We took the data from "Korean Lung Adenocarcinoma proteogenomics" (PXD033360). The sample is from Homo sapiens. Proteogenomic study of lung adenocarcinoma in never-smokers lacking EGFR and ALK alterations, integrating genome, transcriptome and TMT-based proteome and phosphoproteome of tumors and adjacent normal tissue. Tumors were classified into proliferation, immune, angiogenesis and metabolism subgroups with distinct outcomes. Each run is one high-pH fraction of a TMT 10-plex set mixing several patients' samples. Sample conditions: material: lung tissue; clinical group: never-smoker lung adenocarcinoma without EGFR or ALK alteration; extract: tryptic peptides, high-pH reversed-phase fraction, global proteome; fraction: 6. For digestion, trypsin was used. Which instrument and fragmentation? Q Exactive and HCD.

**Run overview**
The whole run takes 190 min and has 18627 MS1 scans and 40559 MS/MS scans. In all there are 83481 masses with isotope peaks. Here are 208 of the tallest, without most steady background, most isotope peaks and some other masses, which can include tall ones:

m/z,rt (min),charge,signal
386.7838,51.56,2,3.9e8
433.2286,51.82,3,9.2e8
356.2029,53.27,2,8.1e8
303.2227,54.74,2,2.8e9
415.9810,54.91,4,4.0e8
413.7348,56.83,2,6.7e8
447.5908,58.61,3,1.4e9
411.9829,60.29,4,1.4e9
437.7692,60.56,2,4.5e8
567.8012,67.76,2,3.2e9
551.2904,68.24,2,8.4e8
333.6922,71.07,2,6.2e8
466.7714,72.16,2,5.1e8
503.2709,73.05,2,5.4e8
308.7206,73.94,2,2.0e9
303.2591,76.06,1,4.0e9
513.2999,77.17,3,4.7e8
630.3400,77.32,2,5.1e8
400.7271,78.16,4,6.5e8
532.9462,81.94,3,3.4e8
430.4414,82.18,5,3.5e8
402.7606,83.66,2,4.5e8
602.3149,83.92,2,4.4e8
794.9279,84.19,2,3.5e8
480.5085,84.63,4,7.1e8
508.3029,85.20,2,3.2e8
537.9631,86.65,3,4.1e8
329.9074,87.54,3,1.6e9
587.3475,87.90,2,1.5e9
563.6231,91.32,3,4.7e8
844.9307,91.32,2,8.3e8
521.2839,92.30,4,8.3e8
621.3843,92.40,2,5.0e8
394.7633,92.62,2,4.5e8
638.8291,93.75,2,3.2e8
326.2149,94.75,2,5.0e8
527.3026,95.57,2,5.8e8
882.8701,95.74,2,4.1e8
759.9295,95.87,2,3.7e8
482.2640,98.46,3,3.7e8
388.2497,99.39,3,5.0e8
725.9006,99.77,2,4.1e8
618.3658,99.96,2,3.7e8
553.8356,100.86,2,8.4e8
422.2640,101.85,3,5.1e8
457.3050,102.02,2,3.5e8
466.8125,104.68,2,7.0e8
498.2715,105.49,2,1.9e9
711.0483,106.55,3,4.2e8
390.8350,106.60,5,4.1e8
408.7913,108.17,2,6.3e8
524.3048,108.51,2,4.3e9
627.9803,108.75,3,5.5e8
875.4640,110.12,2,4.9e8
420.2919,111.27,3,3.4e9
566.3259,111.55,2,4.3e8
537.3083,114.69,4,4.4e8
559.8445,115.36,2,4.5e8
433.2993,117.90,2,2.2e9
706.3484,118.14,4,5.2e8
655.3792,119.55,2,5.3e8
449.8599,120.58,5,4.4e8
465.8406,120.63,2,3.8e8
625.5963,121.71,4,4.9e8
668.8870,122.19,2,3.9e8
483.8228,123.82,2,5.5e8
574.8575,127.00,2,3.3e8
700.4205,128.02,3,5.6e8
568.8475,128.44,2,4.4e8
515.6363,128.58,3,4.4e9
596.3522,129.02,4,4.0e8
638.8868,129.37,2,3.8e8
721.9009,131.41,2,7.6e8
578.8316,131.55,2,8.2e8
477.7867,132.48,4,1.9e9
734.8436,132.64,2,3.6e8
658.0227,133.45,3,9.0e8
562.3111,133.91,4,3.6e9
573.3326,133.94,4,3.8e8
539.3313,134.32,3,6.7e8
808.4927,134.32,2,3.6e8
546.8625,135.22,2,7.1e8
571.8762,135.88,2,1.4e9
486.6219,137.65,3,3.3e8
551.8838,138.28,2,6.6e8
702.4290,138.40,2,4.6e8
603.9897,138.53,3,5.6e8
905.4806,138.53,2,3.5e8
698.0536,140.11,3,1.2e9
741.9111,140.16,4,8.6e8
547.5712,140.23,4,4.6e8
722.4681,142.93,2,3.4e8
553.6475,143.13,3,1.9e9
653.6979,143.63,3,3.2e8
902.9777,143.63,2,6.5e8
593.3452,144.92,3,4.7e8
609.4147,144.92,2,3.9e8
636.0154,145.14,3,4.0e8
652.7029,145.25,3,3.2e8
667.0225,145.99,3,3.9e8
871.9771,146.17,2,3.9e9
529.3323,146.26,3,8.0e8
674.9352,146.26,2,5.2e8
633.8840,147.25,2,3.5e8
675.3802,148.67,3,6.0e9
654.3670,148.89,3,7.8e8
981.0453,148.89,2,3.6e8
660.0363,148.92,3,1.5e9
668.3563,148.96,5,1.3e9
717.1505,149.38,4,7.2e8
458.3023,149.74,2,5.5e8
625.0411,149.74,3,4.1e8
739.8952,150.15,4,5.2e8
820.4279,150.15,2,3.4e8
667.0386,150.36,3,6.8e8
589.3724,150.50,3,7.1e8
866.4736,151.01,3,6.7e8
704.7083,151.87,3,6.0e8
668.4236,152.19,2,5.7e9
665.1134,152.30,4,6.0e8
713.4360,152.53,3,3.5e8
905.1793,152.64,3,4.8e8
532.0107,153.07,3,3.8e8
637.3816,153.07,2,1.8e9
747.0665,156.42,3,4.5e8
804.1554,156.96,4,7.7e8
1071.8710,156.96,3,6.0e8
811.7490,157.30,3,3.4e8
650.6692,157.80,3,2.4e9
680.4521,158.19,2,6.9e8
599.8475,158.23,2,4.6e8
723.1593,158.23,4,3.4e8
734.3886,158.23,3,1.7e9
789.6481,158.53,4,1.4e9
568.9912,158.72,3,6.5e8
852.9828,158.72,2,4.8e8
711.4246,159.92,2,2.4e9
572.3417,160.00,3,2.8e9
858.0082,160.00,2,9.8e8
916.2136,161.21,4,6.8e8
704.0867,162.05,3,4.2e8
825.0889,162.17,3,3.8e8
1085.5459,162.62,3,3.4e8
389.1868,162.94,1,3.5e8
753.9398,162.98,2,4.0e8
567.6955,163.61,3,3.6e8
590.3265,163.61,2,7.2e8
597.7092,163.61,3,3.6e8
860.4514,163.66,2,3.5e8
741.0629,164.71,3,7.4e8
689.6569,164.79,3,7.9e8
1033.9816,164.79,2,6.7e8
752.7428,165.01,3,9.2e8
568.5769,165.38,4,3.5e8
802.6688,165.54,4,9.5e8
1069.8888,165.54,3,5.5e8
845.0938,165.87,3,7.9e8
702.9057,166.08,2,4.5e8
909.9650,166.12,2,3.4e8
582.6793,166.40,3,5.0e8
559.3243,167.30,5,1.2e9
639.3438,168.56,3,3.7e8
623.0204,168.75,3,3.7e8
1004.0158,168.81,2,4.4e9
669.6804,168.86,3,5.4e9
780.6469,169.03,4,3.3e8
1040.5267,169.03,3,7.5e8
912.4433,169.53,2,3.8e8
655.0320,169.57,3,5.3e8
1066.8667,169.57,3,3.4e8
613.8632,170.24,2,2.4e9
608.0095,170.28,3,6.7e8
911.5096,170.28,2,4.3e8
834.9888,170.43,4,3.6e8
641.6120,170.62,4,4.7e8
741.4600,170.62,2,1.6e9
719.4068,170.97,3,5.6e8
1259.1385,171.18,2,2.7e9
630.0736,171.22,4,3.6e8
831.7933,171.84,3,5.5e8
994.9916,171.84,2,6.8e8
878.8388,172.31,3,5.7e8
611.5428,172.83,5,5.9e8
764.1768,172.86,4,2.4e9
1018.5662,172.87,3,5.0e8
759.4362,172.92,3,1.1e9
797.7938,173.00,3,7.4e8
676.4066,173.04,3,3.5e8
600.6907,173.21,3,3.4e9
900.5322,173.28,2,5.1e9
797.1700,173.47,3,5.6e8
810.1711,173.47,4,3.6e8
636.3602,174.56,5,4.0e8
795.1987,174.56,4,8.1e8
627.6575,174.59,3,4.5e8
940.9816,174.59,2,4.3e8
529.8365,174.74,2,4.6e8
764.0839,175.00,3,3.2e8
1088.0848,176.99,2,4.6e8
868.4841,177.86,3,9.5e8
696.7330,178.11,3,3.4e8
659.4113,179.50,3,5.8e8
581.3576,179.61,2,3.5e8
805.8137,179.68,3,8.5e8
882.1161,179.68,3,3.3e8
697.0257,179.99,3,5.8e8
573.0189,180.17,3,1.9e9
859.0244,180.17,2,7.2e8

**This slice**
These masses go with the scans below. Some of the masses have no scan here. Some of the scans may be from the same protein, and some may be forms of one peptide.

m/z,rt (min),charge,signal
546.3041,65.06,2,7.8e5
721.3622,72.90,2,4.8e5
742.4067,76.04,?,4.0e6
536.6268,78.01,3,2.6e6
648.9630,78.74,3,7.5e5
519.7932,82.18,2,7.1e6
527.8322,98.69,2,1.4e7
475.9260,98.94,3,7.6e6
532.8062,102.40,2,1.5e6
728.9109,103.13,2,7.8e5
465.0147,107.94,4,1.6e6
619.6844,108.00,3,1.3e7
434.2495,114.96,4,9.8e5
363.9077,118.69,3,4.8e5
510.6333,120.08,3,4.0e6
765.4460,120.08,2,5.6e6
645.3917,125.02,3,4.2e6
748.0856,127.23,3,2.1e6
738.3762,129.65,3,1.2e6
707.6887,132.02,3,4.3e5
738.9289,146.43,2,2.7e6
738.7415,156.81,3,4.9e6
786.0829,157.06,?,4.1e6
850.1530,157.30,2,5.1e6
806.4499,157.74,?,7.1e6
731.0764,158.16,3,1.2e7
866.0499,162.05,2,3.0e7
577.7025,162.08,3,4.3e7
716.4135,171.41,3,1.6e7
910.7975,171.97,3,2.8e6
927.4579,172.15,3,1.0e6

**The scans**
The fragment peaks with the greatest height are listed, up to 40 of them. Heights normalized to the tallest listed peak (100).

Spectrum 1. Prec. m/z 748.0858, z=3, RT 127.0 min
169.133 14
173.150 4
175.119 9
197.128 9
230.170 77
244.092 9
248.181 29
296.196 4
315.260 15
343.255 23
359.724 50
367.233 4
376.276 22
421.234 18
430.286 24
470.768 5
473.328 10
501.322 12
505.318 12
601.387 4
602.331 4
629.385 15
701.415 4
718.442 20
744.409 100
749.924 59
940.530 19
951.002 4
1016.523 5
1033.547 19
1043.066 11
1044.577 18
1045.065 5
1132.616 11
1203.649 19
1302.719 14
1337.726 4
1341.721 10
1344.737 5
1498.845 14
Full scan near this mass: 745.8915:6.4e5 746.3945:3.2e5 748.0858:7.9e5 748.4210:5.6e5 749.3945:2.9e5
Peptide call: [+229.1629]-LSAQDPVVAVAEDGREK[+229.1629] - near certain, 99%
Protein: Solute carrier family 38 member 10 (SLC38A10, Q9HBR0)
Ions assigned:
169.133 14 int. PV-CO
173.150 4 ?
175.119 9 ?
197.128 9 int. PV
230.170 77 intact tag
244.092 9 int. QD
248.181 29 ?
296.196 4 int. PVV
315.260 15 a1
343.255 23 b1
359.724 50 y4^2+
367.233 4 int. PVVA
376.276 22 y1
421.234 18 ?
430.286 24 b2
470.768 5 ?
473.328 10 a3
501.322 12 b3
505.318 12 y2
601.387 4 a4
602.331 4 y9^2+
629.385 15 b4
701.415 4 y4-NH3
718.442 20 y4
744.409 100 b5
749.924 59 y12^2+
940.530 19 b7
951.002 4 ?
1016.523 5 y7-NH3
1033.547 19 y7
1043.066 11 ?
1044.577 18 ?
1045.065 5 ?
1132.616 11 y8
1203.649 19 y9
1302.719 14 y10
1337.726 4 ?
1341.721 10 ?
1344.737 5 ?
1498.845 14 y12

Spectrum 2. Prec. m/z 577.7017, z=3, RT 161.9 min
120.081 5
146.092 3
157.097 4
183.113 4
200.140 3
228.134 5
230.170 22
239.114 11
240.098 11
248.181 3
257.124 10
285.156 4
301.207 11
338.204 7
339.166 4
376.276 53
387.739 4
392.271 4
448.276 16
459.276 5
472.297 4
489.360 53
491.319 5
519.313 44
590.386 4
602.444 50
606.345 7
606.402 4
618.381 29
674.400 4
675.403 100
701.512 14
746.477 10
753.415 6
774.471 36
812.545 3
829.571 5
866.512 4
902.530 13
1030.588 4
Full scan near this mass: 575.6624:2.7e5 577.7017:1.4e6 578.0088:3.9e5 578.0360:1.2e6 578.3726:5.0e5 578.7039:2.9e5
Peptide call: [+229.1629]-AFAVGVQQVLLK[+229.1629] - near certain, 99%
Protein: Importin-7 (IPO7, O95373)
Ions assigned:
120.081 5 imm. F
146.092 3 ?
157.097 4 int. VG
183.113 4 ?
200.140 3 int. VQ-CO
228.134 5 int. VQ
230.170 22 intact tag
239.114 11 ?
240.098 11 ?
248.181 3 ?
257.124 10 int. QQ
285.156 4 int. GVQ
301.207 11 b1
338.204 7 ?
339.166 4 ?
376.276 53 y1
387.739 4 ?
392.271 4 ?
448.276 16 b2
459.276 5 ?
472.297 4 ?
489.360 53 y2
491.319 5 a3
519.313 44 b3
590.386 4 a4
602.444 50 y3
606.345 7 ?
606.402 4 ?
618.381 29 b4
674.400 4 ?
675.403 100 b5
701.512 14 y4
746.477 10 a6
753.415 6 ?
774.471 36 b6
812.545 3 y5-NH3
829.571 5 y5
866.512 4 ?
902.530 13 b7
1030.588 4 b8

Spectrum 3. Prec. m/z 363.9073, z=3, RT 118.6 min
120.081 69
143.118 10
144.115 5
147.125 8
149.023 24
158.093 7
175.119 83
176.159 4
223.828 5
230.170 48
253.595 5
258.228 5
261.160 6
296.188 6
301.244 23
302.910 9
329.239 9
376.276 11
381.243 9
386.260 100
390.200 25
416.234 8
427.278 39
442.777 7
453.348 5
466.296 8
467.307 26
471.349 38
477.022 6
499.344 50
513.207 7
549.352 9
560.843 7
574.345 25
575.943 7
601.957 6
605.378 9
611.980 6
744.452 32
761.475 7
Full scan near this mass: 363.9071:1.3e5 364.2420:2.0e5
Peptide call: [+229.1629]-VGLFLRR - toss-up, 55%
Protein: Plexin-B1 (PLXNB1, O43157), if the peptide is right
Ions assigned:
120.081 69 imm. F
143.118 10 ?
144.115 5 ?
147.125 8 ?
149.023 24 ?
158.093 7 y1-NH3
175.119 83 y1
176.159 4 ?
223.828 5 ?
230.170 48 intact tag
253.595 5 ?
258.228 5 ?
261.160 6 int. LF
296.188 6 y4^2+
301.244 23 a1
302.910 9 ?
329.239 9 b1
376.276 11 ?
381.243 9 y6^2+
386.260 100 b2
390.200 25 ?
416.234 8 ?
427.278 39 y3-NH3
442.777 7 ?
453.348 5 ?
466.296 8 ?
467.307 26 ?
471.349 38 a3
477.022 6 ?
499.344 50 b3
513.207 7 ?
549.352 9 ?
560.843 7 ?
574.345 25 y4-NH3
575.943 7 ?
601.957 6 ?
605.378 9 ?
611.980 6 ?
744.452 32 y6-NH3
761.475 7 y6

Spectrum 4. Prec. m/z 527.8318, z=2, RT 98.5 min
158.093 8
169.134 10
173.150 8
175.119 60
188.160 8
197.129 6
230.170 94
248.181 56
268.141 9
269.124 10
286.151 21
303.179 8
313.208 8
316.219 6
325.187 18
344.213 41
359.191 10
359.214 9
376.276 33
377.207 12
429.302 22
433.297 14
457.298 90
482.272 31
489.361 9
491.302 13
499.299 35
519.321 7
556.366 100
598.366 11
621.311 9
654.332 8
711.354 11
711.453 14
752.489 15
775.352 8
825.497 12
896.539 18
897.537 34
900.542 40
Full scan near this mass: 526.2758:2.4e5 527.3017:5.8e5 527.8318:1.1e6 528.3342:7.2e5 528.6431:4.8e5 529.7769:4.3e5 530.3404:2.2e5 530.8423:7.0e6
Peptide call: [+229.1629]-NLVPVQR - near certain, 98%
Protein: Nuclear autoantigen Sp-100 (SP100, P23497) (or a close relative)
Ions assigned:
158.093 8 y1-NH3
169.134 10 int. VP-CO
173.150 8 ?
175.119 60 y1
188.160 8 ?
197.129 6 int. VP
230.170 94 intact tag
248.181 56 ?
268.141 9 ?
269.124 10 ?
286.151 21 y2-NH3
303.179 8 y2
313.208 8 ?
316.219 6 a1
325.187 18 int. PVQ
344.213 41 b1
359.191 10 ?
359.214 9 ?
376.276 33 ?
377.207 12 ?
429.302 22 a2
433.297 14 ?
457.298 90 b2
482.272 31 y4-NH3
489.361 9 ?
491.302 13 ?
499.299 35 y4
519.321 7 parent-NH3^2+
556.366 100 b3
598.366 11 y5
621.311 9 ?
654.332 8 ?
711.354 11 ?
711.453 14 y6
752.489 15 b5
775.352 8 ?
825.497 12 ?
896.539 18 ?
897.537 34 ?
900.542 40 ?

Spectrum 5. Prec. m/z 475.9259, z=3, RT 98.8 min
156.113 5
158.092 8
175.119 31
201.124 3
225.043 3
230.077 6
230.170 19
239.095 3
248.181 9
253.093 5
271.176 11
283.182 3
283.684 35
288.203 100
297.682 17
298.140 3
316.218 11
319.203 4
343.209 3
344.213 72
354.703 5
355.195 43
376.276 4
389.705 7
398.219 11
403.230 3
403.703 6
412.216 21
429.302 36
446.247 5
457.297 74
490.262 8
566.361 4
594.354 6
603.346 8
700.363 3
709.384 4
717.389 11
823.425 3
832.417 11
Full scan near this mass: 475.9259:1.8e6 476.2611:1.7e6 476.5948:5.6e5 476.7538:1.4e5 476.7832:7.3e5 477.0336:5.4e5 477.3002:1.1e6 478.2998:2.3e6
Peptide call: [+229.1629]-NLHDNLSDLR - near certain, 99%
Protein: 5-oxoprolinase (OPLAH, O14841)
Ions assigned:
156.113 5 ?
158.092 8 y1-NH3
175.119 31 y1
201.124 3 int. LS
225.043 3 ?
230.077 6 int. DN
230.170 19 intact tag
239.095 3 ?
248.181 9 ?
253.093 5 int. HD
271.176 11 y2-NH3
283.182 3 ?
283.684 35 ?
288.203 100 y2
297.682 17 b3^2+
298.140 3 ?
316.218 11 a1
319.203 4 ?
343.209 3 ?
344.213 72 b1
354.703 5 ?
355.195 43 b4^2+
376.276 4 ?
389.705 7 ?
398.219 11 ?
403.230 3 y3
403.703 6 b5-NH3^2+
412.216 21 b5^2+
429.302 36 a2
446.247 5 ?
457.297 74 b2
490.262 8 y4
566.361 4 a3
594.354 6 b3
603.346 8 y5
700.363 3 y6-NH3
709.384 4 b4
717.389 11 y6
823.425 3 b5
832.417 11 y7

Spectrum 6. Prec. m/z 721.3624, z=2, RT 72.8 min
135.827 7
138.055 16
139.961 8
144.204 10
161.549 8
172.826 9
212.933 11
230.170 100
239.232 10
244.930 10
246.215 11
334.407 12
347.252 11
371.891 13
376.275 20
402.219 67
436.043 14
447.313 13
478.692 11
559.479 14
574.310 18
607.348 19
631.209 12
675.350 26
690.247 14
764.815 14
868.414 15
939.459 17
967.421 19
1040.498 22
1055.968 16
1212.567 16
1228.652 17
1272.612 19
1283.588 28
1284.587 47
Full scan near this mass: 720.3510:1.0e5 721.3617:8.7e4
Peptide call: [+229.1629]-GDTATC[+57.0215]C[+57.0215]AK[+229.1629] - near certain, 99%
Protein: Phosphoglycerate kinase 1 (PGK1, P00558) (or a close relative)
Ions assigned:
135.827 7 ?
138.055 16 ?
139.961 8 ?
144.204 10 ?
161.549 8 ?
172.826 9 ?
212.933 11 ?
230.170 100 intact tag
239.232 10 ?
244.930 10 ?
246.215 11 ?
334.407 12 ?
347.252 11 ?
371.891 13 ?
376.275 20 y1
402.219 67 b2
436.043 14 ?
447.313 13 y2
478.692 11 ?
559.479 14 ?
574.310 18 ?
607.348 19 y3
631.209 12 ?
675.350 26 b5
690.247 14 ?
764.815 14 ?
868.414 15 y5
939.459 17 y6
967.421 19 ?
1040.498 22 y7
1055.968 16 ?
1212.567 16 ?
1228.652 17 ?
1272.612 19 ?
1283.588 28 ?
1284.587 47 ?

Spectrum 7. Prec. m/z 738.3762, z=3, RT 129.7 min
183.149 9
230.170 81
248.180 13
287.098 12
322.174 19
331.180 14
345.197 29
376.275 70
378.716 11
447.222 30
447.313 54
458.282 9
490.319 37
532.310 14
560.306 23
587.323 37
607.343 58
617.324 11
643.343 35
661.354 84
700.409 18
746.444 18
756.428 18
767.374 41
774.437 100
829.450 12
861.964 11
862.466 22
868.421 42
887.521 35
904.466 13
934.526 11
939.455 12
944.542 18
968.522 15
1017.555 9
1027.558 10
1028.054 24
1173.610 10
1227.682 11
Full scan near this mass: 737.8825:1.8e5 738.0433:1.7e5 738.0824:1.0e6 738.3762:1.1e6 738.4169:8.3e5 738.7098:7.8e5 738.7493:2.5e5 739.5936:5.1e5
Relative to scan 6, the neutral mass is about 771.40 Da heavier. Shared peaks include that scan's y1, y2, y3, y5 and y6. Shifted by that mass: that scan's b2 to 1173.610 (b10 here).
Peptide call: [+229.1629]-GC[+57.0215]ITIIGGGDTATC[+57.0215]C[+57.0215]AK[+229.1629] - near certain, 99%
Protein: Phosphoglycerate kinase 1 (PGK1, P00558)
Ions assigned:
183.149 9 ?
230.170 81 intact tag
248.180 13 ?
287.098 12 int. GGGD
322.174 19 ?
331.180 14 ?
345.197 29 ?
376.275 70 y1
378.716 11 ?
447.222 30 b2
447.313 54 y2
458.282 9 ?
490.319 37 ?
532.310 14 a3
560.306 23 b3
587.323 37 ?
607.343 58 y3
617.324 11 ?
643.343 35 b4-H2O
661.354 84 b4
700.409 18 ?
746.444 18 a5
756.428 18 b5-H2O
767.374 41 y4
774.437 100 b5
829.450 12 ?
861.964 11 ?
862.466 22 ?
868.421 42 y5
887.521 35 b6
904.466 13 ?
934.526 11 ?
939.455 12 y6
944.542 18 b7
968.522 15 ?
1017.555 9 ?
1027.558 10 ?
1028.054 24 ?
1173.610 10 b10
1227.682 11 ?
Probably mixed in: [+229.1629]-DLEIERPILGQNDNK[+229.1629]/3 at m/z 738.08, with b2 458.282, y2 490.319, b3 587.323, b4 700.409, b5 829.450, y6 904.466, y7 1017.555, y9 1227.682

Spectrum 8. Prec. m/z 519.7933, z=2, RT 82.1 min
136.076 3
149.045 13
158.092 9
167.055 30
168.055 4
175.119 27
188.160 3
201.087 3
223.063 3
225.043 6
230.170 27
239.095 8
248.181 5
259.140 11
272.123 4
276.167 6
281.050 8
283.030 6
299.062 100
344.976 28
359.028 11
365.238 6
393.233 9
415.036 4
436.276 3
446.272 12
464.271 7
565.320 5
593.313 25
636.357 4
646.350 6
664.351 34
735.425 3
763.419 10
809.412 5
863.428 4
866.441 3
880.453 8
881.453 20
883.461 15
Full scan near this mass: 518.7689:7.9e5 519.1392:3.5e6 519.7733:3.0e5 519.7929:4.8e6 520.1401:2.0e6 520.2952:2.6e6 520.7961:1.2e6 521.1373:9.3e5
Peptide call: [+229.1629]-YAEAVTR - near certain, 99%
Protein: Phosphoglycerate kinase 1 (PGK1, P00558)
Ions assigned:
136.076 3 imm. Y
149.045 13 ?
158.092 9 y1-NH3
167.055 30 ?
168.055 4 ?
175.119 27 y1
188.160 3 ?
201.087 3 ?
223.063 3 ?
225.043 6 ?
230.170 27 intact tag
239.095 8 ?
248.181 5 ?
259.140 11 y2-NH3
272.123 4 int. AEA
276.167 6 y2
281.050 8 ?
283.030 6 ?
299.062 100 ?
344.976 28 ?
359.028 11 ?
365.238 6 a1
393.233 9 b1
415.036 4 ?
436.276 3 a2
446.272 12 y4
464.271 7 b2
565.320 5 a3
593.313 25 b3
636.357 4 a4
646.350 6 y6
664.351 34 b4
735.425 3 a5
763.419 10 b5
809.412 5 ?
863.428 4 ?
866.441 3 ?
880.453 8 ?
881.453 20 ?
883.461 15 ?

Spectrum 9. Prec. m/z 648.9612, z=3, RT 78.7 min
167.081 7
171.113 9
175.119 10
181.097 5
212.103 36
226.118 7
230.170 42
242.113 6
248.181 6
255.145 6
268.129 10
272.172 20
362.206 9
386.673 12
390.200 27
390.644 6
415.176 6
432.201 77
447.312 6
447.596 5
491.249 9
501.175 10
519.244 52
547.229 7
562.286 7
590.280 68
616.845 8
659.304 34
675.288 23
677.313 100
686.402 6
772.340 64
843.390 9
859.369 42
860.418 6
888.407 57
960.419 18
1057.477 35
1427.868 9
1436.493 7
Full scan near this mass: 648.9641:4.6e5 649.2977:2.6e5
Peptide call: [+229.1629]-C[+57.0215]EASPNPTSPQDC[+57.0215]PR - near certain, 99%
Protein: Plexin-D1 (PLXND1, Q9Y4D7)
Ions assigned:
167.081 7 ?
171.113 9 ?
175.119 10 y1
181.097 5 ?
212.103 36 int. PN
226.118 7 int. PQ
230.170 42 intact tag
242.113 6 ?
248.181 6 ?
255.145 6 y2-NH3
268.129 10 ?
272.172 20 y2
362.206 9 a1
386.673 12 y6^2+
390.200 27 b1
390.644 6 ?
415.176 6 y3-NH3
432.201 77 y3
447.312 6 ?
447.596 5 ?
491.249 9 a2
501.175 10 int. PQDC[+57.0215]
519.244 52 b2
547.229 7 y4
562.286 7 a3
590.280 68 b3
616.845 8 ?
659.304 34 b4-H2O
675.288 23 y5
677.313 100 b4
686.402 6 ?
772.340 64 y6
843.390 9 ?
859.369 42 y7
860.418 6 a6
888.407 57 b6
960.419 18 y8
1057.477 35 y9
1427.868 9 ?
1436.493 7 ?

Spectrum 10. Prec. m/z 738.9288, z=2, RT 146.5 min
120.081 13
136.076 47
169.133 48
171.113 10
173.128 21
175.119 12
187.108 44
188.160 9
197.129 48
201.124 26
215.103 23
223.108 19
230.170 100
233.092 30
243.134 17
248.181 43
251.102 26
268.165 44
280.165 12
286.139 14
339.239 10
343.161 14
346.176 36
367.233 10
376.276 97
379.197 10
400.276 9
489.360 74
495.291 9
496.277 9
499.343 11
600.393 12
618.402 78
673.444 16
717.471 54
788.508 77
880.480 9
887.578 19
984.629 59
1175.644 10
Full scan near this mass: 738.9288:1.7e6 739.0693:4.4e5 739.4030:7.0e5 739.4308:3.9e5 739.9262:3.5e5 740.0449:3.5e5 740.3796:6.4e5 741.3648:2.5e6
Peptide call: YSLEPVAVELK[+229.1629] - near certain, 99%
Protein: Phosphoglycerate kinase 1 (PGK1, P00558)
Ions assigned:
120.081 13 ?
136.076 47 imm. Y
169.133 48 int. PV-CO
171.113 10 int. VA
173.128 21 int. SL-CO
175.119 12 ?
187.108 44 ?
188.160 9 ?
197.129 48 int. PV
201.124 26 int. SL
215.103 23 ?
223.108 19 a2
230.170 100 intact tag
233.092 30 b2-H2O
243.134 17 int. LE
248.181 43 ?
251.102 26 b2
268.165 44 int. PVA
280.165 12 ?
286.139 14 ?
339.239 10 ?
343.161 14 ?
346.176 36 b3-H2O
367.233 10 int. PVAV
376.276 97 y1
379.197 10 ?
400.276 9 ?
489.360 74 y2
495.291 9 ?
496.277 9 int. PVAVE
499.343 11 ?
600.393 12 y3-H2O
618.402 78 y3
673.444 16 ?
717.471 54 y4
788.508 77 y5
880.480 9 ?
887.578 19 y6
984.629 59 y7
1175.644 10 ?

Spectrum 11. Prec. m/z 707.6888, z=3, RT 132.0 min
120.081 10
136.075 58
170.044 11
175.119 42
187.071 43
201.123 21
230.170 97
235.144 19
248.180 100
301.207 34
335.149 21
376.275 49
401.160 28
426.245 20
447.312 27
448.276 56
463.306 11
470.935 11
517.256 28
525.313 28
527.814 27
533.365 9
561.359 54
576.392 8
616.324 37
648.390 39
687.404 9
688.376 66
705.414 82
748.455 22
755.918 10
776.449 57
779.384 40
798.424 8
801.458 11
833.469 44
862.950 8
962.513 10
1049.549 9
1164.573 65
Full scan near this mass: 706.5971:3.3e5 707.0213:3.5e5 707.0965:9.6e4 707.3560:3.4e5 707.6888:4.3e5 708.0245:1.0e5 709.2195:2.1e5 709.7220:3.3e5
Peptide call: [+229.1629]-AFISGAGESDIYVVM[+15.9949]C[+57.0215]R with an M+1 precursor - very likely, 90%
Protein: Isobutyryl-CoA dehydrogenase, mitochondrial (ACAD8, Q9UKU7)
Ions assigned:
120.081 10 imm. F
136.075 58 imm. Y
170.044 11 ?
175.119 42 y1
187.071 43 int. GE
201.123 21 int. IS
230.170 97 intact tag
235.144 19 ?
248.180 100 ?
301.207 34 b1
335.149 21 y2
376.275 49 ?
401.160 28 ?
426.245 20 ?
447.312 27 ?
448.276 56 b2
463.306 11 ?
470.935 11 ?
517.256 28 y4-CH4SO
525.313 28 ?
527.814 27 ?
533.365 9 a3
561.359 54 b3
576.392 8 ?
616.324 37 y5-CH4SO
648.390 39 b4
687.404 9 b5-H2O
688.376 66 ?
705.414 82 b5
748.455 22 a6
755.918 10 ?
776.449 57 b6
779.384 40 y6-CH4SO
798.424 8 ?
801.458 11 ?
833.469 44 b7
862.950 8 ?
962.513 10 b8
1049.549 9 b9
1164.573 65 b10

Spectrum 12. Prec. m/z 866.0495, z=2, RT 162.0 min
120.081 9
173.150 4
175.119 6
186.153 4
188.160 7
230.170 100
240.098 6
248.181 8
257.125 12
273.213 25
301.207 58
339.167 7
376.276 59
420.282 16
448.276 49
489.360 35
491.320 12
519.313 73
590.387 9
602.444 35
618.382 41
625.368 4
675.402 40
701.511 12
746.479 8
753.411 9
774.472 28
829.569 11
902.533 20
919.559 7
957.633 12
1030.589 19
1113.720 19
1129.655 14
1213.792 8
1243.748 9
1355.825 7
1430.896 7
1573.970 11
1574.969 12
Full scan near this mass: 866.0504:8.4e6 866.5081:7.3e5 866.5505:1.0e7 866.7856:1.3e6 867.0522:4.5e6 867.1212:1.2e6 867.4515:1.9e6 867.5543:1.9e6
The same neutral mass as scan 2, in a different charge state and at about the same time. Recurring here: that scan's b6, b7, b8, y1, y2, y3, y4 and y5.
Peptide call: [+229.1629]-AFAVGVQQVLLK[+229.1629] - near certain, 99%
Protein: Importin-7 (IPO7, O95373)
Ions assigned:
120.081 9 imm. F
173.150 4 ?
175.119 6 ?
186.153 4 ?
188.160 7 ?
230.170 100 intact tag
240.098 6 ?
248.181 8 ?
257.125 12 int. QQ
273.213 25 a1
301.207 58 b1
339.167 7 ?
376.276 59 y1
420.282 16 a2
448.276 49 b2
489.360 35 y2
491.320 12 a3
519.313 73 b3
590.387 9 a4
602.444 35 y3
618.382 41 b4
625.368 4 ?
675.402 40 b5
701.511 12 y4
746.479 8 a6
753.411 9 ?
774.472 28 b6
829.569 11 y5
902.533 20 b7
919.559 7 ?
957.633 12 y6
1030.589 19 b8
1113.720 19 y8
1129.655 14 b9
1213.792 8 ?
1243.748 9 ?
1355.825 7 b11
1430.896 7 y11
1573.970 11 ?
1574.969 12 ?

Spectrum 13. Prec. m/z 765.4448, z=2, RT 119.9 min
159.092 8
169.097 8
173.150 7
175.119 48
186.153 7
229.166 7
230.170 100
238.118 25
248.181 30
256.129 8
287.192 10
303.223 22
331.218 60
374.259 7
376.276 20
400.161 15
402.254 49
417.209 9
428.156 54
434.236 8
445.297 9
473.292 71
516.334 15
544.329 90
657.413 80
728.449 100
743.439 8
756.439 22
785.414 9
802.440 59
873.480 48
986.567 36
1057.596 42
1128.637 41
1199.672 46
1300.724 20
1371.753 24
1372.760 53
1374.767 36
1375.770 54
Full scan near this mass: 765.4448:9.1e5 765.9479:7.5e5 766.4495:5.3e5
Peptide call: [+229.1629]-TAAALAPASLTSAR - near certain, 99%
Protein: Serine/arginine repetitive matrix protein 2 (SRRM2, Q9UQ35)
Ions assigned:
159.092 8 ?
169.097 8 int. AP
173.150 7 ?
175.119 48 y1
186.153 7 ?
229.166 7 ?
230.170 100 intact tag
238.118 25 int. PAS-H2O
248.181 30 ?
256.129 8 int. PAS
287.192 10 ?
303.223 22 a1
331.218 60 b1
374.259 7 a2
376.276 20 ?
400.161 15 ?
402.254 49 b2
417.209 9 y4-NH3
428.156 54 ?
434.236 8 y4
445.297 9 a3
473.292 71 b3
516.334 15 a4
544.329 90 b4
657.413 80 b5
728.449 100 b6
743.439 8 ?
756.439 22 parent-H2O^2+
785.414 9 y8-NH3
802.440 59 y8
873.480 48 y9
986.567 36 y10
1057.596 42 y11
1128.637 41 y12
1199.672 46 y13
1300.724 20 ?
1371.753 24 ?
1372.760 53 ?
1374.767 36 ?
1375.770 54 ?

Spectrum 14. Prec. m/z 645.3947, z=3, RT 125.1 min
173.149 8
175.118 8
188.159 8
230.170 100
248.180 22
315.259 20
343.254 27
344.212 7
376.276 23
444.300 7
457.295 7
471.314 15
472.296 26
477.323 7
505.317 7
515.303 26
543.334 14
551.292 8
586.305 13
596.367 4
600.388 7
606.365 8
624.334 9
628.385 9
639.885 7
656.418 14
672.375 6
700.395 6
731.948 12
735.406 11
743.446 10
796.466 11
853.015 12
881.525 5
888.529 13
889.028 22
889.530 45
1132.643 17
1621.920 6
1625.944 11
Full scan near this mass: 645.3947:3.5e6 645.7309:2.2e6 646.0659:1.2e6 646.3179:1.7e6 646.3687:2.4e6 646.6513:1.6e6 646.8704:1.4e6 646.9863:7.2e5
Peptide call: [+229.1629]-LEALSVK[+229.1629]EETK[+229.1629] - near certain, 99%
Protein: Ran-specific GTPase-activating protein (RANBP1, P43487)
Ions assigned:
173.149 8 ?
175.118 8 ?
188.159 8 ?
230.170 100 intact tag
248.180 22 ?
315.259 20 a1
343.254 27 b1
344.212 7 ?
376.276 23 y1
444.300 7 a2
457.295 7 ?
471.314 15 ?
472.296 26 b2
477.323 7 y2
505.317 7 ?
515.303 26 ?
543.334 14 b3
551.292 8 ?
586.305 13 ?
596.367 4 y6^2+
600.388 7 b7^2+
606.365 8 y3
624.334 9 ?
628.385 9 ?
639.885 7 y7^2+
656.418 14 b4
672.375 6 ?
700.395 6 ?
731.948 12 y9^2+
735.406 11 y4
743.446 10 b5
796.466 11 y10^2+
853.015 12 ?
881.525 5 ?
888.529 13 ?
889.028 22 ?
889.530 45 ?
1132.643 17 ?
1621.920 6 ?
1625.944 11 ?

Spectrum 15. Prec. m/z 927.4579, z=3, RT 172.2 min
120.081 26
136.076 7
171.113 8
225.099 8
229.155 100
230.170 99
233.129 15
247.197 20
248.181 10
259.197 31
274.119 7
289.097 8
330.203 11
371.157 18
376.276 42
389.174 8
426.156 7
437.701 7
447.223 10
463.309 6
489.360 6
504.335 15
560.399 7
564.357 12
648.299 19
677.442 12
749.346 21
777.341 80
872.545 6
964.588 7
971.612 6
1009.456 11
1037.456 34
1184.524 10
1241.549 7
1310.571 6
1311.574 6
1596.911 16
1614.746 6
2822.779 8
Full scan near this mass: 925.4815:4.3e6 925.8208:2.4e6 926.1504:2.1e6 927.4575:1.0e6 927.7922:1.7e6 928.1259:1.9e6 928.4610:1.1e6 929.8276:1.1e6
Peptide call: [+229.1629]-GC[+57.0215]SNEPYFGSLTALVC[+57.0215]QHSITPL - very likely, 90%
Protein: Tensin-3 (TNS3, Q68CZ2)
Ions assigned:
120.081 26 imm. F
136.076 7 imm. Y
171.113 8 ?
225.099 8 int. HS
229.155 100 y2
230.170 99 intact tag
233.129 15 ?
247.197 20 ?
248.181 10 ?
259.197 31 a1
274.119 7 ?
289.097 8 int. C[+57.0215]Q
330.203 11 y3
371.157 18 ?
376.276 42 ?
389.174 8 ?
426.156 7 int. C[+57.0215]QH
437.701 7 ?
447.223 10 b2
463.309 6 ?
489.360 6 ?
504.335 15 ?
560.399 7 ?
564.357 12 ?
648.299 19 b4
677.442 12 ?
749.346 21 a5
777.341 80 b5
872.545 6 ?
964.588 7 ?
971.612 6 ?
1009.456 11 a7
1037.456 34 b7
1184.524 10 b8
1241.549 7 b9
1310.571 6 b10-H2O
1311.574 6 b10-H2O iso1
1596.911 16 ?
1614.746 6 ?
2822.779 8 ?

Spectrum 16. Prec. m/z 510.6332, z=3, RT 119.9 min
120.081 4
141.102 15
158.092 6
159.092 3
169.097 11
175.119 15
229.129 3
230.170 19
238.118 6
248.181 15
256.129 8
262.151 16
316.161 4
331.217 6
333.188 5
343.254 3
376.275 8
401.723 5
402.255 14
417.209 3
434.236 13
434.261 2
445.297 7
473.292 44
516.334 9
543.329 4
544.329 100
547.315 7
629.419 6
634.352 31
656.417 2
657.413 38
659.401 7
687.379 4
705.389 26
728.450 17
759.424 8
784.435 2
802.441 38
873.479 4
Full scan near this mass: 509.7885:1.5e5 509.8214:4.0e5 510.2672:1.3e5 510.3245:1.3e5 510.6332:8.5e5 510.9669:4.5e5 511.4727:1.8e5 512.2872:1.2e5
Same neutral mass as scan 13, in a different charge state and at about the same time. Recurring here: that scan's b3, b4, b5, b6, y1, y4, y8 and y9.
Peptide call: [+229.1629]-TAAALAPASLTSAR - near certain, 99%
Protein: Serine/arginine repetitive matrix protein 2 (SRRM2, Q9UQ35)
Ions assigned:
120.081 4 ?
141.102 15 int. AP-CO
158.092 6 y1-NH3
159.092 3 ?
169.097 11 int. AP
175.119 15 y1
229.129 3 y2-NH3
230.170 19 intact tag
238.118 6 int. PAS-H2O
248.181 15 ?
256.129 8 int. PAS
262.151 16 ?
316.161 4 y3-NH3
331.217 6 b1
333.188 5 y3
343.254 3 ?
376.275 8 ?
401.723 5 y8^2+
402.255 14 b2
417.209 3 y4-NH3
434.236 13 y4
434.261 2 ?
445.297 7 a3
473.292 44 b3
516.334 9 a4
543.329 4 ?
544.329 100 b4
547.315 7 y5
629.419 6 a5
634.352 31 y6
656.417 2 ?
657.413 38 b5
659.401 7 ?
687.379 4 y7-H2O
705.389 26 y7
728.450 17 b6
759.424 8 ?
784.435 2 y8-H2O
802.441 38 y8
873.479 4 y9

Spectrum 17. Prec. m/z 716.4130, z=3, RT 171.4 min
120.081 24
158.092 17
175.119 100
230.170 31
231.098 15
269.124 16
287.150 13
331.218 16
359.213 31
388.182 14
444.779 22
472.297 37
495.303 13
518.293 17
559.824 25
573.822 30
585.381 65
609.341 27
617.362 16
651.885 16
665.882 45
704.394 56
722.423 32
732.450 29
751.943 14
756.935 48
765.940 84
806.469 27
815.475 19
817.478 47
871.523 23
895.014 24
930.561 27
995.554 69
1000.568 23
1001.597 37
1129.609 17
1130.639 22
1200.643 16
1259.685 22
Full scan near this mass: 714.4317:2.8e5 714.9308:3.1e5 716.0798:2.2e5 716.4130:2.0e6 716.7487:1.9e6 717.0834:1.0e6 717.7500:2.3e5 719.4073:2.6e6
Peptide call: [+229.1629]-ELLFREEALLSVLTER - near certain, 99%
Protein: 5-oxoprolinase (OPLAH, O14841)
Ions assigned:
120.081 24 imm. F
158.092 17 y1-NH3
175.119 100 y1
230.170 31 intact tag
231.098 15 int. TE
269.124 16 ?
287.150 13 ?
331.218 16 a1
359.213 31 b1
388.182 14 y3-NH3
444.779 22 b5^2+
472.297 37 b2
495.303 13 ?
518.293 17 y4
559.824 25 ?
573.822 30 b7^2+
585.381 65 b3
609.341 27 b8^2+
617.362 16 y5
651.885 16 ?
665.882 45 b9^2+
704.394 56 y6
722.423 32 b10^2+
732.450 29 b4
751.943 14 ?
756.935 48 b11-H2O^2+
765.940 84 b11^2+
806.469 27 b12-H2O^2+
815.475 19 b12^2+
817.478 47 y7
871.523 23 b5-NH3
895.014 24 y15^2+
930.561 27 y8
995.554 69 ?
1000.568 23 b6-NH3
1001.597 37 y9
1129.609 17 b7-NH3
1130.639 22 y10
1200.643 16 b8-NH3
1259.685 22 y11

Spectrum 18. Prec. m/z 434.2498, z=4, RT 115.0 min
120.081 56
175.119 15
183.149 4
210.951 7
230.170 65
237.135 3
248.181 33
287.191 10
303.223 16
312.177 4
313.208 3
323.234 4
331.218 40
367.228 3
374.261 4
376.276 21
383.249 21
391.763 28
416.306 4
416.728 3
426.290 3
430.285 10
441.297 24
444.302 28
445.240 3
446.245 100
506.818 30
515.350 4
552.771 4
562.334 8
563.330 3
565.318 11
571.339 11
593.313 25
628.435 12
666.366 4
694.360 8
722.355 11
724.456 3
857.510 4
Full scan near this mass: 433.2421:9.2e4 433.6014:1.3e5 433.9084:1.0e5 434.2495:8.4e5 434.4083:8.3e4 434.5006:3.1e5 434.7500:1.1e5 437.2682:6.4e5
Peptide call: [+229.1629]-TDFEMVHLRK[+229.1629] - near certain, 99%
Protein: Rab3 GTPase-activating protein catalytic subunit (RAB3GAP1, Q15042)
Ions assigned:
120.081 56 imm. F
175.119 15 ?
183.149 4 ?
210.951 7 ?
230.170 65 intact tag
237.135 3 int. VH
248.181 33 ?
287.191 10 ?
303.223 16 a1
312.177 4 ?
313.208 3 ?
323.234 4 y3^2+
331.218 40 b1
367.228 3 ?
374.261 4 ?
376.276 21 y1
383.249 21 y4-NH3^2+
391.763 28 y4^2+
416.306 4 ?
416.728 3 ?
426.290 3 ?
430.285 10 ?
441.297 24 y5^2+
444.302 28 ?
445.240 3 ?
446.245 100 b2
506.818 30 y6^2+
515.350 4 y2-NH3
552.771 4 ?
562.334 8 y7-H2O^2+
563.330 3 ?
565.318 11 a3
571.339 11 y7^2+
593.313 25 b3
628.435 12 y3-NH3
666.366 4 ?
694.360 8 a4
722.355 11 b4
724.456 3 ?
857.510 4 ?

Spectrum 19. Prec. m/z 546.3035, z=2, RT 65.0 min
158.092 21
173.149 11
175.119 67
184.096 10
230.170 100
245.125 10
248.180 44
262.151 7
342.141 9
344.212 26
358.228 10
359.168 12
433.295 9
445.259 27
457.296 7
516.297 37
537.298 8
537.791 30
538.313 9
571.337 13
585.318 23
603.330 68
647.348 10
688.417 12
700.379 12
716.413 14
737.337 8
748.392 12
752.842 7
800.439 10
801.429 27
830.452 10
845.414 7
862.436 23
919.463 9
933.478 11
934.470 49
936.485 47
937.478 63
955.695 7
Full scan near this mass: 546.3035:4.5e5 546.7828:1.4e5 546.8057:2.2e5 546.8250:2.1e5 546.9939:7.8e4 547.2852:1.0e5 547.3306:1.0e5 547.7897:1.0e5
Peptide call: [+229.1629]-NTASLNSR - near certain, 99%
Protein: Krev interaction trapped protein 1 (KRIT1, O00522)
Ions assigned:
158.092 21 y1-NH3
173.149 11 ?
175.119 67 y1
184.096 10 ?
230.170 100 intact tag
245.125 10 y2-NH3
248.180 44 ?
262.151 7 y2
342.141 9 ?
344.212 26 b1
358.228 10 ?
359.168 12 y3-NH3
433.295 9 ?
445.259 27 b2
457.296 7 ?
516.297 37 b3
537.298 8 parent-H2O^2+
537.791 30 parent-NH3^2+
538.313 9 ?
571.337 13 ?
585.318 23 b4-H2O
603.330 68 b4
647.348 10 y6
688.417 12 a5
700.379 12 ?
716.413 14 b5
737.337 8 ?
748.392 12 y7
752.842 7 ?
800.439 10 ?
801.429 27 ?
830.452 10 b6
845.414 7 ?
862.436 23 ?
919.463 9 ?
933.478 11 ?
934.470 49 ?
936.485 47 ?
937.478 63 ?
955.695 7 ?

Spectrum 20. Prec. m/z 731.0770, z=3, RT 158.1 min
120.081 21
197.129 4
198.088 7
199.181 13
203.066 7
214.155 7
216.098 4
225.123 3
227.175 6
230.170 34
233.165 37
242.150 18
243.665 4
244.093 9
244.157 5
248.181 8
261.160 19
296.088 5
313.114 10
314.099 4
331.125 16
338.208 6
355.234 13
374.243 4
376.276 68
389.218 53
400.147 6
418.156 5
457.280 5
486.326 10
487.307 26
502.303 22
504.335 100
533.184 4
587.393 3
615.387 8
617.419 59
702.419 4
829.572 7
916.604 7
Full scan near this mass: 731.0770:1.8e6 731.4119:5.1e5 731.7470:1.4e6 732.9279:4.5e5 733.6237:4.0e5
Peptide call: FIQLLSDQSDQSVLIQK[+229.1629] - near certain, 99%
Protein: Importin-7 (IPO7, O95373)
Ions assigned:
120.081 21 imm. F
197.129 4 ?
198.088 7 int. QS-H2O
199.181 13 int. LL-CO
203.066 7 int. SD
214.155 7 int. IQ-CO
216.098 4 int. QS
225.123 3 ?
227.175 6 int. LL
230.170 34 intact tag
233.165 37 a2
242.150 18 int. IQ
243.665 4 ?
244.093 9 int. DQ
244.157 5 y2-NH3^2+
248.181 8 ?
261.160 19 b2
296.088 5 ?
313.114 10 int. SDQ-H2O
314.099 4 ?
331.125 16 int. SDQ
338.208 6 ?
355.234 13 int. IQL
374.243 4 ?
376.276 68 y1
389.218 53 b3
400.147 6 ?
418.156 5 int. SDQS
457.280 5 ?
486.326 10 y2-H2O
487.307 26 y2-NH3
502.303 22 b4
504.335 100 y2
533.184 4 ?
587.393 3 a5
615.387 8 b5
617.419 59 y3
702.419 4 b6
829.572 7 y5
916.604 7 y6

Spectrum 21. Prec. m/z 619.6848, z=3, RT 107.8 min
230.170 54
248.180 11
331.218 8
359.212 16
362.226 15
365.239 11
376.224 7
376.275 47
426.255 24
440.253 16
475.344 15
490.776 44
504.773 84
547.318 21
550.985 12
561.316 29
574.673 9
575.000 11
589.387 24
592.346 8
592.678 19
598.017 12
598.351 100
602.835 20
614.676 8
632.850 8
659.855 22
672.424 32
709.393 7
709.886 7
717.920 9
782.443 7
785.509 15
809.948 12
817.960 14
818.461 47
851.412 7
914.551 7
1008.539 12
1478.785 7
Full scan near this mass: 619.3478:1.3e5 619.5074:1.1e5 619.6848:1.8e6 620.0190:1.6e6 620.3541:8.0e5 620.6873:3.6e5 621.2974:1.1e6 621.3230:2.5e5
Peptide call: [+229.1629]-EGLHGREITC[+57.0215]VK[+229.1629] - very likely, 90%
Protein: tRNA (34-2'-O)-methyltransferase regulator WDR6 (WDR6, Q9NNW5)
Ions assigned:
230.170 54 intact tag
248.180 11 ?
331.218 8 a1
359.212 16 b1
362.226 15 ?
365.239 11 ?
376.224 7 ?
376.275 47 y1
426.255 24 ?
440.253 16 b6^2+
475.344 15 y2
490.776 44 ?
504.773 84 b7^2+
547.318 21 ?
550.985 12 ?
561.316 29 b8^2+
574.673 9 ?
575.000 11 ?
589.387 24 ?
592.346 8 ?
592.678 19 ?
598.017 12 ?
598.351 100 ?
602.835 20 b9-H2O^2+
614.676 8 ?
632.850 8 ?
659.855 22 ?
672.424 32 ?
709.393 7 ?
709.886 7 ?
717.920 9 ?
782.443 7 ?
785.509 15 ?
809.948 12 ?
817.960 14 ?
818.461 47 ?
851.412 7 ?
914.551 7 ?
1008.539 12 b7
1478.785 7 ?

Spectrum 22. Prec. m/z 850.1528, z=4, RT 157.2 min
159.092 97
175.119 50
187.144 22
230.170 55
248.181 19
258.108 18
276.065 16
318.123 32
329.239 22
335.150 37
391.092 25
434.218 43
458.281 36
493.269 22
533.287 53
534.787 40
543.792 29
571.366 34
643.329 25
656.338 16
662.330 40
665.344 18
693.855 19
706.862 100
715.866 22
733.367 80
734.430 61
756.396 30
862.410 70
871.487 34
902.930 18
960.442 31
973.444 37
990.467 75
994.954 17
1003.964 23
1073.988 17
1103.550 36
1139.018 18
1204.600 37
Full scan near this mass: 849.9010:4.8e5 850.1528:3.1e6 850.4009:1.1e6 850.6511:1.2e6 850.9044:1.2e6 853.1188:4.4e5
Peptide call: [+229.1629]-VEIYHGGTWGTVC[+57.0215]DDSWTIQEAEVVC[+57.0215]R with an M+1 precursor - near certain, 99%
Protein: Scavenger receptor cysteine-rich domain-containing protein DMBT1 (DMBT1, Q9UGM3)
Ions assigned:
159.092 97 imm. W
175.119 50 y1
187.144 22 ?
230.170 55 intact tag
248.181 19 ?
258.108 18 int. QE
276.065 16 int. C[+57.0215]D
318.123 32 y2-NH3
329.239 22 b1
335.150 37 y2
391.092 25 int. C[+57.0215]DD
434.218 43 y3
458.281 36 b2
493.269 22 b7^2+
533.287 53 y4
534.787 40 b8-H2O^2+
543.792 29 b8^2+
571.366 34 b3
643.329 25 ?
656.338 16 b10-H2O^2+
662.330 40 y5
665.344 18 b10^2+
693.855 19 ?
706.862 100 b11-H2O^2+
715.866 22 b11^2+
733.367 80 y6
734.430 61 b4
756.396 30 b12-H2O^2+
862.410 70 y7
871.487 34 b5
902.930 18 b14^2+
960.442 31 b15^2+
973.444 37 y8-NH3
990.467 75 y8
994.954 17 b16-H2O^2+
1003.964 23 b16^2+
1073.988 17 ?
1103.550 36 y9
1139.018 18 ?
1204.600 37 y10

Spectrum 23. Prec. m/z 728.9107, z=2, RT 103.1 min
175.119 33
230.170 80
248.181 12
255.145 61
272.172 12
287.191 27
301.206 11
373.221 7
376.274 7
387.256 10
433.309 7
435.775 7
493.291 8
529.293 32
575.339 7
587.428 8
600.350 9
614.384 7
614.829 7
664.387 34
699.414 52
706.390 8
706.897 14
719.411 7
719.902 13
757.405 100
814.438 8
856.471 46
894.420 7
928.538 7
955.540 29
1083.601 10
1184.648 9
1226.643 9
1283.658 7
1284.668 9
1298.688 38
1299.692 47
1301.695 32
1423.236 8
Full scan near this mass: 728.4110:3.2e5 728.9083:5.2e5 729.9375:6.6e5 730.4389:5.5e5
Peptide call: [+229.1629]-GQNLDVVQTPR with an M+1 precursor - near certain, 99%
Protein: Plexin-B1 (PLXNB1, O43157)
Ions assigned:
175.119 33 y1
230.170 80 intact tag
248.181 12 ?
255.145 61 y2-NH3
272.172 12 y2
287.191 27 b1
301.206 11 ?
373.221 7 y3
376.274 7 ?
387.256 10 a2
433.309 7 ?
435.775 7 ?
493.291 8 ?
529.293 32 b3
575.339 7 ?
587.428 8 ?
600.350 9 y5
614.384 7 ?
614.829 7 ?
664.387 34 ?
699.414 52 y6
706.390 8 ?
706.897 14 ?
719.411 7 ?
719.902 13 parent-NH3^2+
757.405 100 b5
814.438 8 y7
856.471 46 b6
894.420 7 ?
928.538 7 ?
955.540 29 b7
1083.601 10 b8
1184.648 9 b9
1226.643 9 ?
1283.658 7 ?
1284.668 9 ?
1298.688 38 ?
1299.692 47 ?
1301.695 32 ?
1423.236 8 ?

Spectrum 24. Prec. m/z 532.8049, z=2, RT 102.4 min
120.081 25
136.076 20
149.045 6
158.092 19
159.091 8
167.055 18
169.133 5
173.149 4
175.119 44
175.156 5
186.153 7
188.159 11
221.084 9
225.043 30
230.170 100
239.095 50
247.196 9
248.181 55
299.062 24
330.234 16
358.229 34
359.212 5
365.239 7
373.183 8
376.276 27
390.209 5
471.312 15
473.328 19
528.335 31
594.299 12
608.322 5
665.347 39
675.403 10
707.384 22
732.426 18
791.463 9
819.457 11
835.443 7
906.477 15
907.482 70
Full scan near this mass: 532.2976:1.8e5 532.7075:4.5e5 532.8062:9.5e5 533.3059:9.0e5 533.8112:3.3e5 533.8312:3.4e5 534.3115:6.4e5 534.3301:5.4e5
Peptide call: [+229.1629]-QLGFGSAR - near certain, 99%
Protein: Lysyl oxidase homolog 4 (LOXL4, Q96JB6)
Ions assigned:
120.081 25 imm. F
136.076 20 ?
149.045 6 ?
158.092 19 y1-NH3
159.091 8 ?
167.055 18 ?
169.133 5 ?
173.149 4 ?
175.119 44 y1
175.156 5 ?
186.153 7 ?
188.159 11 ?
221.084 9 ?
225.043 30 ?
230.170 100 intact tag
239.095 50 ?
247.196 9 ?
248.181 55 ?
299.062 24 ?
330.234 16 a1
358.229 34 b1
359.212 5 ?
365.239 7 ?
373.183 8 y4-NH3
376.276 27 ?
390.209 5 y4
471.312 15 b2
473.328 19 ?
528.335 31 b3
594.299 12 y6
608.322 5 ?
665.347 39 ?
675.403 10 b4
707.384 22 y7
732.426 18 b5
791.463 9 a6
819.457 11 b6
835.443 7 ?
906.477 15 ?
907.482 70 ?

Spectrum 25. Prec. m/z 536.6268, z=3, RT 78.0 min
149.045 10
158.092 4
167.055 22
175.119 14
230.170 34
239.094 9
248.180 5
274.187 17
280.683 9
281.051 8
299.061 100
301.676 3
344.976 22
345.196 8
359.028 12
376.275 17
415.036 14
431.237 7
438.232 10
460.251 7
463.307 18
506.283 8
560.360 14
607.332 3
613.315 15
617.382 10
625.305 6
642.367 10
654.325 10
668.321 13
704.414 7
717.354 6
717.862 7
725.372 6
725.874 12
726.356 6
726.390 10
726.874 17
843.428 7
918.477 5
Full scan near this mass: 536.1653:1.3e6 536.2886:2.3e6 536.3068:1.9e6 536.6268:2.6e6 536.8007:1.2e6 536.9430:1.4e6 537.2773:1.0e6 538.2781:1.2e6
Peptide call: [+229.1629]-DRELC[+57.0215]SGPSK[+229.1629] with an M+1 precursor - near certain, 99%
Protein: DNA-3-methyladenine glycosylase (MPG, P29372)
Ions assigned:
149.045 10 ?
158.092 4 ?
167.055 22 ?
175.119 14 ?
230.170 34 intact tag
239.094 9 ?
248.180 5 ?
274.187 17 ?
280.683 9 y3^2+
281.051 8 ?
299.061 100 ?
301.676 3 ?
344.976 22 ?
345.196 8 b1
359.028 12 ?
376.275 17 y1
415.036 14 ?
431.237 7 ?
438.232 10 ?
460.251 7 ?
463.307 18 y2
506.283 8 ?
560.360 14 y3
607.332 3 ?
613.315 15 b3-NH3
617.382 10 y4
625.305 6 ?
642.367 10 ?
654.325 10 ?
668.321 13 ?
704.414 7 y5
717.354 6 ?
717.862 7 ?
725.372 6 ?
725.874 12 ?
726.356 6 ?
726.390 10 ?
726.874 17 ?
843.428 7 ?
918.477 5 ?

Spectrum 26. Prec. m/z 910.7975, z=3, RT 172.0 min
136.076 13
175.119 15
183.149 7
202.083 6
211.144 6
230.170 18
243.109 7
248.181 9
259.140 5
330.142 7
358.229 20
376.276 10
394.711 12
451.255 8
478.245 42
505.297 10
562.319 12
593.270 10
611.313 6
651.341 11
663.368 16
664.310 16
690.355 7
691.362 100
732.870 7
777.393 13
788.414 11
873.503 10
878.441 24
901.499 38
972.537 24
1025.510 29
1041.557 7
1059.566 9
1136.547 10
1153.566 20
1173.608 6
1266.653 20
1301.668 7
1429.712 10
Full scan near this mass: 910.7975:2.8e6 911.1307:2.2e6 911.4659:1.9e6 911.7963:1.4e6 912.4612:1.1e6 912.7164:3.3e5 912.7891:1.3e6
Peptide call: [+229.1629]-QFGEPLASNQYLQFTLADMATR - near certain, 99%
Protein: Isobutyryl-CoA dehydrogenase, mitochondrial (ACAD8, Q9UKU7)
Ions assigned:
136.076 13 imm. Y
175.119 15 y1
183.149 7 int. PL-CO
202.083 6 int. SN
211.144 6 int. PL
230.170 18 intact tag
243.109 7 int. NQ
248.181 9 ?
259.140 5 y2-NH3
330.142 7 int. SNQ
358.229 20 b1
376.276 10 ?
394.711 12 ?
451.255 8 ?
478.245 42 y4
505.297 10 b2
562.319 12 b3
593.270 10 y5
611.313 6 int. PLASNQ
651.341 11 ?
663.368 16 a4
664.310 16 y6
690.355 7 ?
691.362 100 b4
732.870 7 ?
777.393 13 y7
788.414 11 b5
873.503 10 a6
878.441 24 y8
901.499 38 b6
972.537 24 b7
1025.510 29 y9
1041.557 7 b8-H2O
1059.566 9 b8
1136.547 10 y10-NH3
1153.566 20 y10
1173.608 6 b9
1266.653 20 y11
1301.668 7 b10
1429.712 10 y12

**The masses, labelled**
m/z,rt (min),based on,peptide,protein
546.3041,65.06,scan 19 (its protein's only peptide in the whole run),[+229.1629]-NTASLNSR,KRIT1 (rests on one peptide)
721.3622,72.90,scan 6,[+229.1629]-GDTATC[+57.0215]C[+57.0215]AK[+229.1629],PGK1 (or a close relative)
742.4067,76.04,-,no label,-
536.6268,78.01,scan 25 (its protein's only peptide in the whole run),[+229.1629]-DRELC[+57.0215]SGPSK[+229.1629] with an M+1 precursor,MPG (rests on one peptide)
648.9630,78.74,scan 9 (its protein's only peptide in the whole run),[+229.1629]-C[+57.0215]EASPNPTSPQDC[+57.0215]PR,PLXND1 (rests on one peptide)
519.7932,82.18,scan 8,[+229.1629]-YAEAVTR,PGK1
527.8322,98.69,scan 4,[+229.1629]-NLVPVQR,SP100 (or a close relative)
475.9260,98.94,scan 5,[+229.1629]-NLHDNLSDLR,OPLAH
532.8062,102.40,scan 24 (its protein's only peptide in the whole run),[+229.1629]-QLGFGSAR,LOXL4 (rests on one peptide)
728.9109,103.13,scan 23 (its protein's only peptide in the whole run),[+229.1629]-GQNLDVVQTPR with an M+1 precursor,PLXNB1 (rests on one peptide)
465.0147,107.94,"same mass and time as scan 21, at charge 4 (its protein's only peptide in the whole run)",[+229.1629]-EGLHGREITC[+57.0215]VK[+229.1629],WDR6 (rests on one peptide)
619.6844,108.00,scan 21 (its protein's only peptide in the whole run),[+229.1629]-EGLHGREITC[+57.0215]VK[+229.1629],WDR6 (rests on one peptide)
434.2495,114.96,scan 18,[+229.1629]-TDFEMVHLRK[+229.1629],RAB3GAP1
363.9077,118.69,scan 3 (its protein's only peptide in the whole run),[+229.1629]-VGLFLRR (uncertain),"PLXNB1, if the peptide is right (rests on one peptide)"
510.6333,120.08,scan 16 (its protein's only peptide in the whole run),[+229.1629]-TAAALAPASLTSAR,SRRM2 (rests on one peptide)
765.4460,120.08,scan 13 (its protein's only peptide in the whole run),[+229.1629]-TAAALAPASLTSAR,SRRM2 (rests on one peptide)
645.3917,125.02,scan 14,[+229.1629]-LEALSVK[+229.1629]EETK[+229.1629],RANBP1
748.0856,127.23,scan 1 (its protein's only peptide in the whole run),[+229.1629]-LSAQDPVVAVAEDGREK[+229.1629],SLC38A10 (rests on one peptide)
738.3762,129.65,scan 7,[+229.1629]-GC[+57.0215]ITIIGGGDTATC[+57.0215]C[+57.0215]AK[+229.1629],PGK1
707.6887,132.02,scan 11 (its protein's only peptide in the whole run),[+229.1629]-AFISGAGESDIYVVM[+15.9949]C[+57.0215]R with an M+1 precursor,ACAD8 (rests on one peptide)
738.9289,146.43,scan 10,YSLEPVAVELK[+229.1629],PGK1
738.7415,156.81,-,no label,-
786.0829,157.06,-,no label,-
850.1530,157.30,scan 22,[+229.1629]-VEIYHGGTWGTVC[+57.0215]DDSWTIQEAEVVC[+57.0215]R with an M+1 precursor,DMBT1
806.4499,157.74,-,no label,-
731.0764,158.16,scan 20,FIQLLSDQSDQSVLIQK[+229.1629],IPO7
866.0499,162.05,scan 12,[+229.1629]-AFAVGVQQVLLK[+229.1629],IPO7
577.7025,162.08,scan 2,[+229.1629]-AFAVGVQQVLLK[+229.1629],IPO7
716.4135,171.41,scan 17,[+229.1629]-ELLFREEALLSVLTER,OPLAH
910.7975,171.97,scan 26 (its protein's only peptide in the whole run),[+229.1629]-QFGEPLASNQYLQFTLADMATR,ACAD8 (rests on one peptide)
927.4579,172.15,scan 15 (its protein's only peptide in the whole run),[+229.1629]-GC[+57.0215]SNEPYFGSLTALVC[+57.0215]QHSITPL,TNS3 (rests on one peptide)

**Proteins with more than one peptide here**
- Scans 2, 12 and 20: 2 peptides of Importin-7 (IPO7, O95373). These scans cover residues 185-201 and 295-306 of its 1038 residues.
- Scans 5 and 17: 2 peptides of 5-oxoprolinase (OPLAH, O14841). These scans cover residues 915-924 and 1183-1198 of its 1288 residues.
- Scans 6, 7, 8 and 10: 4 peptides of Phosphoglycerate kinase 1 (PGK1, P00558). These scans cover residues 76-86, 324-330 and 366-382 of its 417 residues. 1 of the peptides could also come from a close relative.
- Scans 11 and 26: 2 peptides of Isobutyryl-CoA dehydrogenase, mitochondrial (ACAD8, Q9UKU7). These scans cover residues 190-206 and 304-325 of its 415 residues.